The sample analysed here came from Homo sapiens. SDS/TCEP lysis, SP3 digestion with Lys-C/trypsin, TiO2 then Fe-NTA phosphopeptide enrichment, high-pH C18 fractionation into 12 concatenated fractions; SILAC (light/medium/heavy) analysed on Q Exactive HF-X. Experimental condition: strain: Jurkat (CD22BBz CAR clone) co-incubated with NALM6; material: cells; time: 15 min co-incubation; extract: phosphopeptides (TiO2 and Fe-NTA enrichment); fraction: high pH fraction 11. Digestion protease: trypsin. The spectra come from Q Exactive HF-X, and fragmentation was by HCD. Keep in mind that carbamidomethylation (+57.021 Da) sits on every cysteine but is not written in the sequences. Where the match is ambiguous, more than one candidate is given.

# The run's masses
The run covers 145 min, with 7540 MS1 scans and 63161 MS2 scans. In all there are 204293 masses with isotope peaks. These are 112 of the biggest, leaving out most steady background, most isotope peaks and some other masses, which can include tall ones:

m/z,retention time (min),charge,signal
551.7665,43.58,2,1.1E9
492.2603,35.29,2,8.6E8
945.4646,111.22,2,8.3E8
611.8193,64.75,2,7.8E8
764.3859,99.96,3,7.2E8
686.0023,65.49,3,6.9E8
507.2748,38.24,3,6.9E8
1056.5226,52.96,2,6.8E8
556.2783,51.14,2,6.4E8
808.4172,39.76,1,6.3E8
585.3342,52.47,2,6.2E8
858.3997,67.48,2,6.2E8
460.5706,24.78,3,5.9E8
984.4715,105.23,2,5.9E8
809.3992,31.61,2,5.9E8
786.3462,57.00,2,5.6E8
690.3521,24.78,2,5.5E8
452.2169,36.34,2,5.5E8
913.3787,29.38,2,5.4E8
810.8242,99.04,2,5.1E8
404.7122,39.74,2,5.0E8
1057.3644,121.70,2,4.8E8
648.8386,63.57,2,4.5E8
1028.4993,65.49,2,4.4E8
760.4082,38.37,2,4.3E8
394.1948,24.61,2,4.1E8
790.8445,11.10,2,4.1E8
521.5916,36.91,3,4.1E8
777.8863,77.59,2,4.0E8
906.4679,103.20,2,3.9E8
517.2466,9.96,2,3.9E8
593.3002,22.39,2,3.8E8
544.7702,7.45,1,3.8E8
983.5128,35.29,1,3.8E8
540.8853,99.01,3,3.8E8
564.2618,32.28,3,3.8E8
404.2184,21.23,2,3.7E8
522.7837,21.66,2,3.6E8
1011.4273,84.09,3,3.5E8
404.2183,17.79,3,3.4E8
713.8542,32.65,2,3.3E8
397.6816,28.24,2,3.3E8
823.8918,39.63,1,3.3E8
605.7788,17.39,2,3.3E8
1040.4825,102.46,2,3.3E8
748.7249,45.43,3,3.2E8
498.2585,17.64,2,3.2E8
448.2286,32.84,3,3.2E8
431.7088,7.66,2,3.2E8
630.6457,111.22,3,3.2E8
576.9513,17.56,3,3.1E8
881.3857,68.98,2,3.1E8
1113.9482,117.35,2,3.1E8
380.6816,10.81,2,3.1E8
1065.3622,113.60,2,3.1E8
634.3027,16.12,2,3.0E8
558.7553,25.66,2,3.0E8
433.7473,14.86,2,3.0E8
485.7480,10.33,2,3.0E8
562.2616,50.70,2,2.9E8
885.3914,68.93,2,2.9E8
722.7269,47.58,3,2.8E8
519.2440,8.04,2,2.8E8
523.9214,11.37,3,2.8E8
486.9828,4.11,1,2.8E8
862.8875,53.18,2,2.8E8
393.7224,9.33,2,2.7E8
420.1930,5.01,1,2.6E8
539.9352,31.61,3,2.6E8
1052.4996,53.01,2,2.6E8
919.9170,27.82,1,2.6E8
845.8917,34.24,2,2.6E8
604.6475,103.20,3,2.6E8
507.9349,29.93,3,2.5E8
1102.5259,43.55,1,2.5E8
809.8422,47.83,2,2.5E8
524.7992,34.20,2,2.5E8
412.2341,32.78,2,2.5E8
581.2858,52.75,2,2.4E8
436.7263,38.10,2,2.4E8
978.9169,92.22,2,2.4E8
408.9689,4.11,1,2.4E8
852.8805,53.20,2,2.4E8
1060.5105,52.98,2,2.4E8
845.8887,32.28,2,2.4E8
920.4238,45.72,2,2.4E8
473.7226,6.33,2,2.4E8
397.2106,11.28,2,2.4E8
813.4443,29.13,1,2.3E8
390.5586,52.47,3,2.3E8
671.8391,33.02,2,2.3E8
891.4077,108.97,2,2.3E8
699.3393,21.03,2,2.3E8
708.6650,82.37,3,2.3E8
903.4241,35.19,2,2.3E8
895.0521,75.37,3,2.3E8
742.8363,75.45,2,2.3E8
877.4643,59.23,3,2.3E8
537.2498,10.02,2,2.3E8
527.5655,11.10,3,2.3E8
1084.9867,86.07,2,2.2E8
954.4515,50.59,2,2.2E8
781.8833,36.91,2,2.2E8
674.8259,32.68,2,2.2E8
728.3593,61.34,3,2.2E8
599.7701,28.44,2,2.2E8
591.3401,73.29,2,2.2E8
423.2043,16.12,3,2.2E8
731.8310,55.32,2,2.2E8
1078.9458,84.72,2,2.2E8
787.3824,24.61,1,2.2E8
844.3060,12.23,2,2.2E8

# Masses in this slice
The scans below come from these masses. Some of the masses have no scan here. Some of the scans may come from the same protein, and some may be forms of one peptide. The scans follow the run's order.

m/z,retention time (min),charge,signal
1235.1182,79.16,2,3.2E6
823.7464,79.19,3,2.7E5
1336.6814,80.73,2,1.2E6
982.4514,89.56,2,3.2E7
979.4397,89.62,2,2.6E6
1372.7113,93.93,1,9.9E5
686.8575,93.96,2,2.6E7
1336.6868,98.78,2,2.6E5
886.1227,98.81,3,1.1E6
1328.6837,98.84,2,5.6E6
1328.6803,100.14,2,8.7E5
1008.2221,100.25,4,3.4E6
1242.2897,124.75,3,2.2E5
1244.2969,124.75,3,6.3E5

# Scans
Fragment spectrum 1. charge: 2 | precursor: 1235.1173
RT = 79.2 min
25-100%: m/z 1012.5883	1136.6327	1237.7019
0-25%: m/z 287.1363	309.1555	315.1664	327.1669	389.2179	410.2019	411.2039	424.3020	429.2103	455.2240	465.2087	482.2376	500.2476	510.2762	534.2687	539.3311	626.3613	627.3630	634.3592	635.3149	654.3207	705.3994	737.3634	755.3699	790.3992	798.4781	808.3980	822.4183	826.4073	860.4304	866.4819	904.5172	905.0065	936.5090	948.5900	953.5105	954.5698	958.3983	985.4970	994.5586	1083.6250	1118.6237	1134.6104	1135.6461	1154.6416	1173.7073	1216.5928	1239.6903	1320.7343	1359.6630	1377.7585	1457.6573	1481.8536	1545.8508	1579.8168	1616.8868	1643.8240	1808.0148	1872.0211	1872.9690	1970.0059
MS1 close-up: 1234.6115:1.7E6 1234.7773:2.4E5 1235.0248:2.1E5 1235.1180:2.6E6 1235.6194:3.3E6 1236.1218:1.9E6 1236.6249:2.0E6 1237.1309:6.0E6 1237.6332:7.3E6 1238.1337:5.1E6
Peptide: AAATGQPGTAPAGT[Phospho]PGAPPLAGM[Oxidation]AIVK
Posterior probability: 90%
Other contenders: none
From: Transcription intermediary factor 1-beta (TRIM28, Q13263)
Ion assignments: 287.14 is int(TGQ), 315.17 is b4, 327.17 is int(PGTA), 482.24 is b6-H2O, 500.25 is b6, 634.36 is y6, 654.32 is b8, 705.40 is y7, 737.36 is b9-H2O, 755.37 is b9, 808.40 is b10-H2O, 822.42 is y17^2, 826.41 is b10, 936.51 is y21-H3PO4^2, 948.59 is y10-CH4SO, 985.50 is y21^2, 1012.59 is y10, 1083.63 is y11, 1173.71 is y13-CH4SO, 1237.70 is y13, 1320.73 is y14-H3PO4, 1359.66 is b17-H3PO4, 1377.76 is y15-H3PO4, 1457.66 is b17, 1545.85 is y17-H3PO4, 1616.89 is y18-H3PO4, 1643.82 is y17, 1872.02 is y21-H3PO4, 1970.01 is y21

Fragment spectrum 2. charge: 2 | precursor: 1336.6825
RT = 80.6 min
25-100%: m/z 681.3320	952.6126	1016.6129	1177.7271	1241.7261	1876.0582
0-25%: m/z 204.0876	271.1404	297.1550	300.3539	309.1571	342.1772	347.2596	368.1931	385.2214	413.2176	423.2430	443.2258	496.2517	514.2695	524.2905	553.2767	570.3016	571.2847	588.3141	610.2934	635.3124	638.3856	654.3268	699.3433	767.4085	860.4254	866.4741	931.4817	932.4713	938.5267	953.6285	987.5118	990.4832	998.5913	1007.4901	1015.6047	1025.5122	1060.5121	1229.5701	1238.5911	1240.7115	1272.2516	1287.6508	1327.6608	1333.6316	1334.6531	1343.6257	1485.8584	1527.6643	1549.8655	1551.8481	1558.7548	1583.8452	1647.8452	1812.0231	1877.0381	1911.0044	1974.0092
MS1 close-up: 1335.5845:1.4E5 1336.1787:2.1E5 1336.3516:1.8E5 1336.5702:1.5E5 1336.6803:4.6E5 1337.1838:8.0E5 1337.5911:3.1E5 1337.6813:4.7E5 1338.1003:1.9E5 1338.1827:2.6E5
Peptide: GAAAAATGQPGTAPAGT[Phospho]PGAPPLAGM[Oxidation]AIVK[Label:2H(4)]
Posterior probability: 90%
Other contenders: none
From: Transcription intermediary factor 1-beta (TRIM28, Q13263)
Ion assignments: 271.14 is b4, 297.16 is int(APAG), 342.18 is b5, 385.22 is a6, 413.22 is b6, 496.25 is b7-H2O, 553.28 is b8-H2O, 571.28 is b8, 638.39 is y6, 681.33 is b9-H2O, 699.34 is b9, 938.53 is y21-H3PO4^2, 952.61 is y10-CH4SO, 987.51 is y21^2, 1007.49 is b13-H2O, 1016.61 is y10, 1025.51 is b13, 1177.73 is y13-CH4SO, 1241.73 is y13, 1327.66 is p-H2O^2, 1549.87 is y17-H3PO4, 1558.75 is b20-H3PO4, 1583.85 is y17-CH4SO, 1647.85 is y17, 1974.01 is y21

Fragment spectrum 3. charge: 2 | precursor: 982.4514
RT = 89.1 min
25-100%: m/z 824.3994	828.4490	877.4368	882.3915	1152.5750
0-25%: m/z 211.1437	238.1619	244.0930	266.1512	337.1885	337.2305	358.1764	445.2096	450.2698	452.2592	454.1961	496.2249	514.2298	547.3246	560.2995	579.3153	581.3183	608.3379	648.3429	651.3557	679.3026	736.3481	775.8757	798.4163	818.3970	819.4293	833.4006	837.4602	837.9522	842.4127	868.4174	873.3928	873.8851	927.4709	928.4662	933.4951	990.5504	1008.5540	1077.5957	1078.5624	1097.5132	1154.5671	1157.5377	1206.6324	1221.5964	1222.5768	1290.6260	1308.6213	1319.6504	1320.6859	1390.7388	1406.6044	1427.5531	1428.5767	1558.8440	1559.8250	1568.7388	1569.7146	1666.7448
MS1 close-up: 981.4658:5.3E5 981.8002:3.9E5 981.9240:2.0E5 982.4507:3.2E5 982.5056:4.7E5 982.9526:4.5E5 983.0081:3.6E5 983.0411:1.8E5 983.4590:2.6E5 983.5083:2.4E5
Peptide: LSPPYSS[Phospho]PQEFAQDVGR[Label:13C(6)]
Posterior probability: 85%
Other contenders: LSPPYS[Phospho]SPQEFAQDVGR[Label:13C(6)] (15%)
Too few site-determining ions to place the modification firmly.
From: Transcription intermediary factor 1-beta (TRIM28, Q13263)
Ion assignments for the first candidate: 238.16 is y2, 337.23 is y3, 358.18 is int(PPY), 445.21 is int(SPPY), 452.26 is y4, 651.36 is y6, 736.35 is y13-H3PO4^2, 798.42 is y7, 833.40 is y15-H3PO4^2, 873.39 is y15-H2O^2, 873.89 is y15-NH3^2, 882.39 is y15^2, 927.47 is y8, 928.47 is y8 isotope, 1152.58 is y10, 1221.60 is y11-H3PO4, 1308.62 is y12-H3PO4, 1406.60 is y12, 1568.74 is y14-H3PO4, 1666.74 is y14

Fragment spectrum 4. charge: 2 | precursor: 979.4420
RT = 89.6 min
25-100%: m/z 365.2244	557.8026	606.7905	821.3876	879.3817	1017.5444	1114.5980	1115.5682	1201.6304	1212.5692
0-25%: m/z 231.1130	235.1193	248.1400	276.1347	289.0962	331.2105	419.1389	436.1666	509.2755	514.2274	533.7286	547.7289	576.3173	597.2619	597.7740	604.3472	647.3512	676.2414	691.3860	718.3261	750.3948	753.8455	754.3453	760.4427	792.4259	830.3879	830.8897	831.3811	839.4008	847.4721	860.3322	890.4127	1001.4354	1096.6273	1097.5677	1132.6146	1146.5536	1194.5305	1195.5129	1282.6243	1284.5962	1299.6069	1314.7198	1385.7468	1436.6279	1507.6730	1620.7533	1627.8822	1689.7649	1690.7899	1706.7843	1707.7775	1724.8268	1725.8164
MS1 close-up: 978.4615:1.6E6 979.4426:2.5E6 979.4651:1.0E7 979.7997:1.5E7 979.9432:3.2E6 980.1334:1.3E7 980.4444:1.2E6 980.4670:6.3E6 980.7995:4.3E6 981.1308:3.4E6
Peptide: LSPPYSS[Phospho]PQEFAQDVGR
Posterior probability: 25%
Other contenders: LSPPYS[Phospho]SPQEFAQDVGR (5%)
Too few site-determining ions to place the modification firmly.
From: Transcription intermediary factor 1-beta (TRIM28, Q13263), if the peptide is right
Ion assignments for the first candidate: 331.21 is y3, 830.39 is y15-H3PO4^2, 830.89 is y15-H3PO4^2 isotope, 879.38 is y15^2, 1146.55 is y10

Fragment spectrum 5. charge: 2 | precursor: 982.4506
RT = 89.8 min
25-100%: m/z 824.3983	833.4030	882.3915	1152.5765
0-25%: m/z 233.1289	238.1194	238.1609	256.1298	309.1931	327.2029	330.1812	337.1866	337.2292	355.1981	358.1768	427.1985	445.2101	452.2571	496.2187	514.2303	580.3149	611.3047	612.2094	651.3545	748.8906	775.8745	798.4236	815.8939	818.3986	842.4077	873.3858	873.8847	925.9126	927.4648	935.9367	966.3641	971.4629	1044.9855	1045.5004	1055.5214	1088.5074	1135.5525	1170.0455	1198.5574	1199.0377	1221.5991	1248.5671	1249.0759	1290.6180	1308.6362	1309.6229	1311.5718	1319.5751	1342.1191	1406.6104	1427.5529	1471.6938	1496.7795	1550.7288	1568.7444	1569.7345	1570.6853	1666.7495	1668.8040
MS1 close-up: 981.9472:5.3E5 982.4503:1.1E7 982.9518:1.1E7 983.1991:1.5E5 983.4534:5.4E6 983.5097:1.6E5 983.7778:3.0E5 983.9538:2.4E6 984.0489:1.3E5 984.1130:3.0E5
Same precursor as scan 3. Recurring here: scan 3's y3, y4, y6, y7, y8, y10, y12 and y15^2.
Peptide: LSPPYSS[Phospho]PQEFAQDVGR[Label:13C(6)]
Posterior probability: 99%
Other contenders: none
From: Transcription intermediary factor 1-beta (TRIM28, Q13263)
Ion assignments: 238.16 is y2, 337.23 is y3, 358.18 is int(PPY), 445.21 is int(SPPY), 452.26 is y4, 580.31 is y5, 611.30 is y11-H3PO4^2, 612.21 is int(PPYSS[Phospho]), 651.35 is y6, 798.42 is y7, 833.40 is y15-H3PO4^2, 873.39 is y15-H2O^2, 873.88 is y15-NH3^2, 882.39 is y15^2, 925.91 is y16^2, 927.46 is y8, 1055.52 is y9, 1135.55 is y10-NH3, 1152.58 is y10, 1221.60 is y11-H3PO4, 1308.64 is y12-H3PO4, 1319.58 is y11, 1406.61 is y12, 1471.69 is y13-H3PO4, 1568.74 is y14-H3PO4, 1569.73 is y14-H3PO4 isotope

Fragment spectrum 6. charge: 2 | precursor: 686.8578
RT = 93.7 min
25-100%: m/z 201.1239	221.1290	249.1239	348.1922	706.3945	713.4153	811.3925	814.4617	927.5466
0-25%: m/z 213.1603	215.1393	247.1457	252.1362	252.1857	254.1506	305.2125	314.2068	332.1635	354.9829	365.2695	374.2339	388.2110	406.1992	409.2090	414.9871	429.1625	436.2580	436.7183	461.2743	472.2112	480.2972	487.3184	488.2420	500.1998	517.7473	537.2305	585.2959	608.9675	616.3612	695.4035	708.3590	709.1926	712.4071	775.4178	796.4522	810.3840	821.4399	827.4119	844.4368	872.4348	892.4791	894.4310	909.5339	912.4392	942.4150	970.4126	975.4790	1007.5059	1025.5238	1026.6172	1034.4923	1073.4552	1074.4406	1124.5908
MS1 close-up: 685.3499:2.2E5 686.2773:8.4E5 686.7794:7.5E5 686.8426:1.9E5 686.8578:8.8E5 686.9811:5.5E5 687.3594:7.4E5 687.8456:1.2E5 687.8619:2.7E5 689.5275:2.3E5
Peptide: TFVLTPELS[Phospho]PGK[Label:2H(4)]
Posterior probability: 99%
Other contenders: none
From: Mdm2-binding protein (MTBP, Q96DY7)
Ion assignments: 213.16 is int(VL), 215.14 is int(LT), 221.13 is a2, 247.15 is int(FV), 249.12 is b2, 305.21 is y3, 314.21 is int(VLT), 348.19 is b3, 374.23 is y4-H3PO4, 406.20 is y7^2, 461.27 is b4, 472.21 is y4, 487.32 is y5-H3PO4, 585.30 is y5, 616.36 is y6-H3PO4, 713.42 is y7-H3PO4, 811.39 is y7, 814.46 is y8-H3PO4, 894.43 is y8-H2O, 912.44 is y8, 927.55 is y9-H3PO4, 1007.51 is y9-H2O, 1025.52 is y9, 1026.62 is y10-H3PO4, 1124.59 is y10

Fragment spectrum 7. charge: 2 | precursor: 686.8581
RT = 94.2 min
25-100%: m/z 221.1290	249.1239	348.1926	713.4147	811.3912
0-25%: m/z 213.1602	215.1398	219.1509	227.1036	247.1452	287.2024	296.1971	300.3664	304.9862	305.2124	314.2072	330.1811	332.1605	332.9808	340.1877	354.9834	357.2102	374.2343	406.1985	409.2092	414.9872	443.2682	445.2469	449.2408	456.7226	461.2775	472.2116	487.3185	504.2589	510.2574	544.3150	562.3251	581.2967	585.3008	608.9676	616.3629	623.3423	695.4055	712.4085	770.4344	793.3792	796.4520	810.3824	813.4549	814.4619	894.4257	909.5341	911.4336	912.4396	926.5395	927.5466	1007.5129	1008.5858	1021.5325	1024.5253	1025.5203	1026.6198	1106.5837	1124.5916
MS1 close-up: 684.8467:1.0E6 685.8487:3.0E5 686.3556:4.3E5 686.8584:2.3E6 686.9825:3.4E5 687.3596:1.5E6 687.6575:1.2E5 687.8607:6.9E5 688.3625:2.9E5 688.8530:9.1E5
Same precursor as scan 6 and at about the same time. Shared peaks include scan 6's y3, y4, y5, y7, y7^2, y8, y9 and y10.
Peptide: TFVLTPELS[Phospho]PGK[Label:2H(4)]
Posterior probability: 99%
Other contenders: none
From: Mdm2-binding protein (MTBP, Q96DY7)
Ion assignments: 213.16 is int(VL), 215.14 is int(LT), 219.15 is int(FV-CO), 221.13 is a2, 227.10 is int(PE), 247.15 is int(FV), 249.12 is b2, 287.20 is y3-H2O, 296.20 is int(VLT-H2O), 305.21 is y3, 314.21 is int(VLT), 330.18 is b3-H2O, 340.19 is int(PEL), 348.19 is b3, 357.21 is y7-H3PO4^2, 374.23 is y4-H3PO4, 406.20 is y7^2, 443.27 is b4-H2O, 456.72 is y8^2, 461.28 is b4, 472.21 is y4, 487.32 is y5-H3PO4, 504.26 is y9-H2O^2, 544.32 is b5-H2O, 562.33 is b5, 585.30 is y5, 616.36 is y6-H3PO4, 713.41 is y7-H3PO4, 793.38 is y7-H2O, 811.39 is y7, 814.46 is y8-H3PO4, 894.43 is y8-H2O, 912.44 is y8, 927.55 is y9-H3PO4, 1007.51 is y9-H2O, 1025.52 is y9, 1026.62 is y10-H3PO4, 1106.58 is y10-H2O, 1124.59 is y10

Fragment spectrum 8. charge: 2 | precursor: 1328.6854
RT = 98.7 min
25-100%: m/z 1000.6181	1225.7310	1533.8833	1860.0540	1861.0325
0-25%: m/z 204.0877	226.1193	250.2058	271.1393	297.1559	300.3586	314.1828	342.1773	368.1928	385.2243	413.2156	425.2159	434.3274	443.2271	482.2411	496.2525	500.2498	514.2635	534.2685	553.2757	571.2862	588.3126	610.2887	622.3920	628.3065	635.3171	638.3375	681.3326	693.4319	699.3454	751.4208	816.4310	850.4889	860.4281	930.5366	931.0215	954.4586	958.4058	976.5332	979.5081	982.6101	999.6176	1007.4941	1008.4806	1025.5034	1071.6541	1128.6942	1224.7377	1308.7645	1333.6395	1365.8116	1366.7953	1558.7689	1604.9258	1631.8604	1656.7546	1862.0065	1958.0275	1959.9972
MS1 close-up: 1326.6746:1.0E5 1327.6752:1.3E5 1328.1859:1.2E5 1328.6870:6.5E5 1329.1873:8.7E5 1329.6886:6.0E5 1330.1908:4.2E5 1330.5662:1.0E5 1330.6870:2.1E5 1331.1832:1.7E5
Compared with scan 2, this peptide measures about 15.99 Da lighter. Shared peaks include that scan's b4, b5, b6, b8, b9 and b13. Moved by the same mass: that scan's y6 to 622.39, y10 to 1000.62, y13 to 1225.73, y17 to 1631.86, y21 to 1958.03.
Peptide: GAAAAATGQPGTAPAGT[Phospho]PGAPPLAGMAIVK[Label:2H(4)]
Posterior probability: 99%
Other contenders: none
From: Transcription intermediary factor 1-beta (TRIM28, Q13263)
Ion assignments: 226.12 is int(QP), 250.21 is y2, 271.14 is b4, 297.16 is int(APAG), 314.18 is a5, 342.18 is b5, 413.22 is b6, 434.33 is y4, 496.25 is b7-H2O, 514.26 is b7, 553.28 is b8-H2O, 571.29 is b8, 622.39 is y6, 681.33 is b9-H2O, 693.43 is y7, 699.35 is b9, 816.43 is y17^2, 930.54 is y21-H3PO4^2, 954.46 is b12, 979.51 is y21^2, 1000.62 is y10, 1007.49 is b13-H2O, 1008.48 is b13-NH3, 1025.50 is b13, 1071.65 is y11, 1225.73 is y13, 1308.76 is y14-H3PO4, 1333.64 is b17-H3PO4, 1533.88 is y17-H3PO4, 1558.77 is b20-H3PO4, 1604.93 is y18-H3PO4, 1631.86 is y17, 1656.75 is b20, 1860.05 is y21-H3PO4, 1958.03 is y21

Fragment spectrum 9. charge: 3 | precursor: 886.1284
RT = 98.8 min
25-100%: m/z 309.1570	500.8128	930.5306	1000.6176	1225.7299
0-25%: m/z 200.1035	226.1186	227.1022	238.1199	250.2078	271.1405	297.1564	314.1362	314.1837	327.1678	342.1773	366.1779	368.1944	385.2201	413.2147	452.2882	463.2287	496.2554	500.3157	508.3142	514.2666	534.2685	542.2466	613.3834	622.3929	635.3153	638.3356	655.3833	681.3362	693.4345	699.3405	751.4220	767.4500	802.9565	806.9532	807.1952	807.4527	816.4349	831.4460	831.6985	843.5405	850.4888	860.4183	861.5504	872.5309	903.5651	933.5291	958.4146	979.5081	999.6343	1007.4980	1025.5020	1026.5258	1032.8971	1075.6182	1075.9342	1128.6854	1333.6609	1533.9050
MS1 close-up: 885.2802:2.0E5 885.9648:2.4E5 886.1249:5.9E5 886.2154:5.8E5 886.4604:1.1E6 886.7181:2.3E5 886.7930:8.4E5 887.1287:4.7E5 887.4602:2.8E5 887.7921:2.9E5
Same neutral mass as scan 8, in a different charge state and at about the same time. Recurring here: scan 8's b13, y2, y6, y7, y10, y13, y17^2 and y21^2.
Peptide: GAAAAATGQPGTAPAGT[Phospho]PGAPPLAGMAIVK[Label:2H(4)]
Posterior probability: 90%
Other contenders: none
From: Transcription intermediary factor 1-beta (TRIM28, Q13263)
Ion assignments: 200.10 is b3, 226.12 is int(QP), 250.21 is y2, 271.14 is b4, 297.16 is int(APAG), 314.18 is a5, 327.17 is int(PGTA), 342.18 is b5, 385.22 is a6, 413.21 is b6, 452.29 is y9^2, 496.26 is b7-H2O, 500.81 is y10^2, 514.27 is b7, 622.39 is y6, 681.34 is b9-H2O, 693.43 is y7, 699.34 is b9, 767.45 is y17-H3PO4^2, 802.96 is y18-H3PO4^2, 816.43 is y17^2, 903.57 is y9, 930.53 is y21-H3PO4^2, 979.51 is y21^2, 1000.62 is y10, 1007.50 is b13-H2O, 1025.50 is b13, 1128.69 is y12, 1225.73 is y13, 1333.66 is b17-H3PO4

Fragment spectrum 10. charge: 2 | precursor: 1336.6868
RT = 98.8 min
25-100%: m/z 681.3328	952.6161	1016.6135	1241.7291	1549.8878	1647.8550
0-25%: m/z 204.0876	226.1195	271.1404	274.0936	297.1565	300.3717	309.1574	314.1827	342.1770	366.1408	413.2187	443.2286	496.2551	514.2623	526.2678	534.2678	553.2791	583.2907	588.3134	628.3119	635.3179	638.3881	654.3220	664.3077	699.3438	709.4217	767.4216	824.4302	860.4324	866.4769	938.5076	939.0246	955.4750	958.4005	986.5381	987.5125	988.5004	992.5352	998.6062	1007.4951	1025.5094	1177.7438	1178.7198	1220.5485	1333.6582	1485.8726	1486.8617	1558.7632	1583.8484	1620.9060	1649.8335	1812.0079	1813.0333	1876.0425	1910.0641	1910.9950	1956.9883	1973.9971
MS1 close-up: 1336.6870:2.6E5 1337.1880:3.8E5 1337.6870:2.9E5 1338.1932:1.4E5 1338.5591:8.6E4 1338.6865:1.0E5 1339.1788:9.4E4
Same precursor as scan 2, but 18 min later. Recurring here: that scan's b9, b13, y6, y10, y13, y17, y21 and y21^2.
Peptide: GAAAAATGQPGTAPAGT[Phospho]PGAPPLAGM[Oxidation]AIVK[Label:2H(4)]
Posterior probability: 90%
Other contenders: none
From: Transcription intermediary factor 1-beta (TRIM28, Q13263)
Ion assignments: 226.12 is int(QP), 271.14 is b4, 297.16 is int(APAG), 314.18 is a5, 342.18 is b5, 413.22 is b6, 496.26 is b7-H2O, 514.26 is b7, 553.28 is b8-H2O, 583.29 is int(PPLAGM[Oxidation]), 638.39 is y6, 681.33 is b9-H2O, 699.34 is b9, 709.42 is y7, 824.43 is y17^2, 938.51 is y21-H3PO4^2, 952.62 is y10-CH4SO, 987.51 is y21^2, 1007.50 is b13-H2O, 1016.61 is y10, 1025.51 is b13, 1241.73 is y13, 1333.66 is b17-H3PO4, 1549.89 is y17-H3PO4, 1558.76 is b20-H3PO4, 1583.85 is y17-CH4SO, 1620.91 is y18-H3PO4, 1647.86 is y17, 1876.04 is y21-H3PO4, 1956.99 is y21-NH3, 1974.00 is y21

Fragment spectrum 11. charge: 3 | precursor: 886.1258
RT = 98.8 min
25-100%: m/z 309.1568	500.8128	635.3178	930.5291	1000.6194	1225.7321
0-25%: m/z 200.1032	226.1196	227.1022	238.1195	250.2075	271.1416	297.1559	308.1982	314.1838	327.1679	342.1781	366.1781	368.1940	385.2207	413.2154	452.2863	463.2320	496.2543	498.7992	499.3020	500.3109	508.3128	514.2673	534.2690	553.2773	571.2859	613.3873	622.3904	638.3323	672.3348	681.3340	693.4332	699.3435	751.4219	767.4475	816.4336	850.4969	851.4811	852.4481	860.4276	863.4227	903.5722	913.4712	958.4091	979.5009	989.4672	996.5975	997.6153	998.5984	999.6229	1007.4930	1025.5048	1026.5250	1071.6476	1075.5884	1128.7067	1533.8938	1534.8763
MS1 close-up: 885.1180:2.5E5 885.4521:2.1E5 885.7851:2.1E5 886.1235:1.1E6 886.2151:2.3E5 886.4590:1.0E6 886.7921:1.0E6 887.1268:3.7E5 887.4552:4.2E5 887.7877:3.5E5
The same neutral mass as scan 8, at another charge and at about the same time. Recurring here: scan 8's b13, y2, y6, y7, y10, y11, y13 and y17^2.
Peptide: GAAAAATGQPGTAPAGT[Phospho]PGAPPLAGMAIVK[Label:2H(4)]
Posterior probability: 99%
Other contenders: none
From: Transcription intermediary factor 1-beta (TRIM28, Q13263)
Ion assignments: 200.10 is b3, 226.12 is int(QP), 250.21 is y2, 271.14 is b4, 297.16 is int(APAG), 308.20 is int(PPL), 314.18 is a5, 327.17 is int(PGTA), 342.18 is b5, 385.22 is a6, 413.22 is b6, 452.29 is y9^2, 496.25 is b7-H2O, 500.81 is y10^2, 514.27 is b7, 553.28 is b8-H2O, 571.29 is b8, 622.39 is y6, 681.33 is b9-H2O, 693.43 is y7, 699.34 is b9, 767.45 is y17-H3PO4^2, 816.43 is y17^2, 903.57 is y9, 930.53 is y21-H3PO4^2, 1000.62 is y10, 1007.49 is b13-H2O, 1025.50 is b13, 1071.65 is y11, 1225.73 is y13, 1533.89 is y17-H3PO4

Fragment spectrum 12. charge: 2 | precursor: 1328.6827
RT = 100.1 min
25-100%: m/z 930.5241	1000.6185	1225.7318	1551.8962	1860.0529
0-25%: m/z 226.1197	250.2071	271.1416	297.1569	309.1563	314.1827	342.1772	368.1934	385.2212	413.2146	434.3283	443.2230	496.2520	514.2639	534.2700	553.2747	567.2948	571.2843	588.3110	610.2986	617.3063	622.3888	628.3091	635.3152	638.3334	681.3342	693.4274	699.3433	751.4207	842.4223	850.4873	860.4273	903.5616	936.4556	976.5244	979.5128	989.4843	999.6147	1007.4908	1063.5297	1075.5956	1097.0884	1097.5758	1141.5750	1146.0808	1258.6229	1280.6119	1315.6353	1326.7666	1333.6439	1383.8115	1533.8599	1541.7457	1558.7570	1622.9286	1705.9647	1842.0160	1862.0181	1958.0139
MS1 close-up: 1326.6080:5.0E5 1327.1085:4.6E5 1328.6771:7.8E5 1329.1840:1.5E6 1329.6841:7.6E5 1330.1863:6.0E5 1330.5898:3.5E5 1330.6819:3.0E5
The same neutral mass as scan 11, in a different charge state. A modification may sit on another residue here, which would move the fragments between the two sites. The peaks in common include that scan's b8, b9, y2, y6, y7, y9, y10 and y13.
Peptide: GAAAAATGQPGT[Phospho]APAGTPGAPPLAGMAIVK[Label:2H(4)]
Posterior probability: 99%
Other contenders: none
From: Transcription intermediary factor 1-beta (TRIM28, Q13263)
Ion assignments: 226.12 is int(QP), 250.21 is y2, 271.14 is b4, 297.16 is int(APAG), 314.18 is a5, 342.18 is b5, 385.22 is a6, 413.21 is b6, 434.33 is y4, 496.25 is b7-H2O, 514.26 is b7, 553.27 is b8-H2O, 567.29 is int(PPLAGM), 571.28 is b8, 622.39 is y6, 681.33 is b9-H2O, 693.43 is y7, 699.34 is b9, 903.56 is y9, 930.52 is y21-H3PO4^2, 936.46 is b12-H3PO4, 979.51 is y21^2, 1000.62 is y10, 1007.49 is b13-H3PO4, 1063.53 is y23-NH3^2, 1225.73 is y13, 1326.77 is y14, 1333.64 is b17-H3PO4, 1383.81 is y15, 1551.90 is y17, 1558.76 is b20-H3PO4, 1622.93 is y18, 1705.96 is y19-H3PO4, 1860.05 is y21-H3PO4, 1958.01 is y21

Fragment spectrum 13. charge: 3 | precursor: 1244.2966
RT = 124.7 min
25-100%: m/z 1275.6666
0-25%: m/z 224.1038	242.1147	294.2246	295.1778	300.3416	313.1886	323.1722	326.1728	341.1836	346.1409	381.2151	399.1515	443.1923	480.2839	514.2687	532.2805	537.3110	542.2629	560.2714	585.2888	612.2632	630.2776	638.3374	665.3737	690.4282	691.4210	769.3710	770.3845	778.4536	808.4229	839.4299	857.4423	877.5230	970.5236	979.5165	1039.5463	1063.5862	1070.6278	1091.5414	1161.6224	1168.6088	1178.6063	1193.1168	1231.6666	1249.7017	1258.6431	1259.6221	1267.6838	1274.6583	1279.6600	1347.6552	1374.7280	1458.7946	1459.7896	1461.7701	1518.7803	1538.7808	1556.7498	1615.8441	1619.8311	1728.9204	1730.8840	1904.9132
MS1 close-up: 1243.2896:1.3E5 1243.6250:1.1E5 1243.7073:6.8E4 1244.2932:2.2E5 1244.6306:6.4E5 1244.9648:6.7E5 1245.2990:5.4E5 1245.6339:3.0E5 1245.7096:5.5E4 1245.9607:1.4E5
Peptide: ESFPVPTVLS[Phospho]PLPSPVVSSDPGSVPDGEVLQNELR[Label:13C(6)]
Posterior probability: 70%
Other contenders: ESFPVPTVLSPLPS[Phospho]PVVSSDPGSVPDGEVLQNELR[Label:13C(6)] (25%)
Too few site-determining ions to place the modification firmly.
From: Mdm2-binding protein (MTBP, Q96DY7)
Ion assignments for the first candidate: 224.10 is int(PGS-H2O), 242.11 is int(PGS), 294.22 is y2, 341.18 is int(PGSV), 346.14 is b3-H2O, 381.22 is y6-NH3^2, 399.15 is int(PDGE), 443.19 is b4-H2O, 480.28 is int(PSPVV), 532.28 is a5, 537.31 is y4, 542.26 is b5-H2O, 560.27 is b5, 585.29 is int(PVVSSD), 638.34 is y11^2, 665.37 is y5, 778.45 is y6, 808.42 is y15^2, 839.43 is b8-H2O, 857.44 is b8, 877.52 is y7, 970.52 is b9, 1039.55 is b10-H3PO4, 1063.59 is y9, 1178.61 is y10, 1249.70 is b12-H3PO4, 1258.64 is y11-NH3, 1275.67 is y11, 1347.66 is b12, 1374.73 is y12, 1461.77 is y13, 1518.78 is y14, 1615.84 is y15, 1730.88 is y16, 1904.91 is y18

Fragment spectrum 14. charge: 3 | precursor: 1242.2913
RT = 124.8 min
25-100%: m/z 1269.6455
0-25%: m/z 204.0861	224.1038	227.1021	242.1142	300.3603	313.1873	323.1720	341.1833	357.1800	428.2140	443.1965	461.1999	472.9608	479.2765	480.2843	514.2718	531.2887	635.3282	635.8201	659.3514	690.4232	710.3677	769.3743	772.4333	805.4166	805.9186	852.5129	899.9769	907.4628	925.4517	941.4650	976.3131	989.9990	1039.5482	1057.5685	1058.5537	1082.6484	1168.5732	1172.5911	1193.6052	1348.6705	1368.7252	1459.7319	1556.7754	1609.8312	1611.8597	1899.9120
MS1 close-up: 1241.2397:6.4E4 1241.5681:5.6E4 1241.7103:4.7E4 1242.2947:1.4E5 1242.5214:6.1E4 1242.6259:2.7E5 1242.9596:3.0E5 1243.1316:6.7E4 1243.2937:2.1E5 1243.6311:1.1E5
Peptide: ESFPVPTVLS[Phospho]PLPSPVVSSDPGSVPDGEVLQNELR
Posterior probability: 60%
Other contenders: ESFPVPT[Phospho]VLSPLPSPVVSSDPGSVPDGEVLQNELR (15%); ES[Phospho]FPVPTVLSPLPSPVVSSDPGSVPDGEVLQNELR (10%)
Too few site-determining ions to place the modification firmly.
From: Mdm2-binding protein (MTBP, Q96DY7)
Ion assignments for the first candidate: 224.10 is int(PGS-H2O), 242.11 is int(PGS), 341.18 is int(PGSV), 357.18 is int(NEL), 443.20 is b4-H2O, 461.20 is b4, 480.28 is int(PSPVV), 514.27 is y4-NH3, 531.29 is y4, 635.33 is y11^2, 659.35 is y5, 772.43 is y6, 805.42 is y15^2, 805.92 is y15^2 isotope, 1039.55 is b10-H3PO4, 1057.57 is y9, 1172.59 is y10, 1269.65 is y11, 1368.73 is y12, 1609.83 is y15

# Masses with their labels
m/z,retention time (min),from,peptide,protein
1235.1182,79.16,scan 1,AAATGQPGTAPAGT[Phospho]PGAPPLAGM[Oxidation]AIVK,TRIM28
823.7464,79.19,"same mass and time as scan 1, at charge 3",AAATGQPGTAPAGT[Phospho]PGAPPLAGM[Oxidation]AIVK,TRIM28
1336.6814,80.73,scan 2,GAAAAATGQPGTAPAGT[Phospho]PGAPPLAGM[Oxidation]AIVK[Label:2H(4)],TRIM28
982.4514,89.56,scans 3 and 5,LSPPYSS[Phospho]PQEFAQDVGR[Label:13C(6)],TRIM28
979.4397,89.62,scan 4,LSPPYSS[Phospho]PQEFAQDVGR (only a guess),"TRIM28, if the peptide is right"
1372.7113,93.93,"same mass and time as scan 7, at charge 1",TFVLTPELS[Phospho]PGK[Label:2H(4)],MTBP
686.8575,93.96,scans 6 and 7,TFVLTPELS[Phospho]PGK[Label:2H(4)],MTBP
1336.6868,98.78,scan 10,GAAAAATGQPGTAPAGT[Phospho]PGAPPLAGM[Oxidation]AIVK[Label:2H(4)],TRIM28
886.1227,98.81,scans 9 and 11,GAAAAATGQPGTAPAGT[Phospho]PGAPPLAGMAIVK[Label:2H(4)],TRIM28
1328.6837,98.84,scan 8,GAAAAATGQPGTAPAGT[Phospho]PGAPPLAGMAIVK[Label:2H(4)],TRIM28
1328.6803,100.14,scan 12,GAAAAATGQPGT[Phospho]APAGTPGAPPLAGMAIVK[Label:2H(4)],TRIM28
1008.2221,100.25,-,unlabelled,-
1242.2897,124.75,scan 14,ESFPVPTVLS[Phospho]PLPSPVVSSDPGSVPDGEVLQNELR (site uncertain),MTBP
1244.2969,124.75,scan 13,ESFPVPTVLS[Phospho]PLPSPVVSSDPGSVPDGEVLQNELR[Label:13C(6)] (site uncertain),MTBP

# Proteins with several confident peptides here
- Scans 1, 2, 3, 5, 8, 9, 10, 11 and 12: 3 peptides of Transcription intermediary factor 1-beta (TRIM28, Q13263). These scans cover residues 525-554 and 751-767 of its 835 residues. Scan 4 may belong here too.
- Scans 6, 7, 13 and 14: 2 peptides of Mdm2-binding protein (MTBP, Q96DY7). These scans cover residues 631-642 and 694-728 of its 904 residues.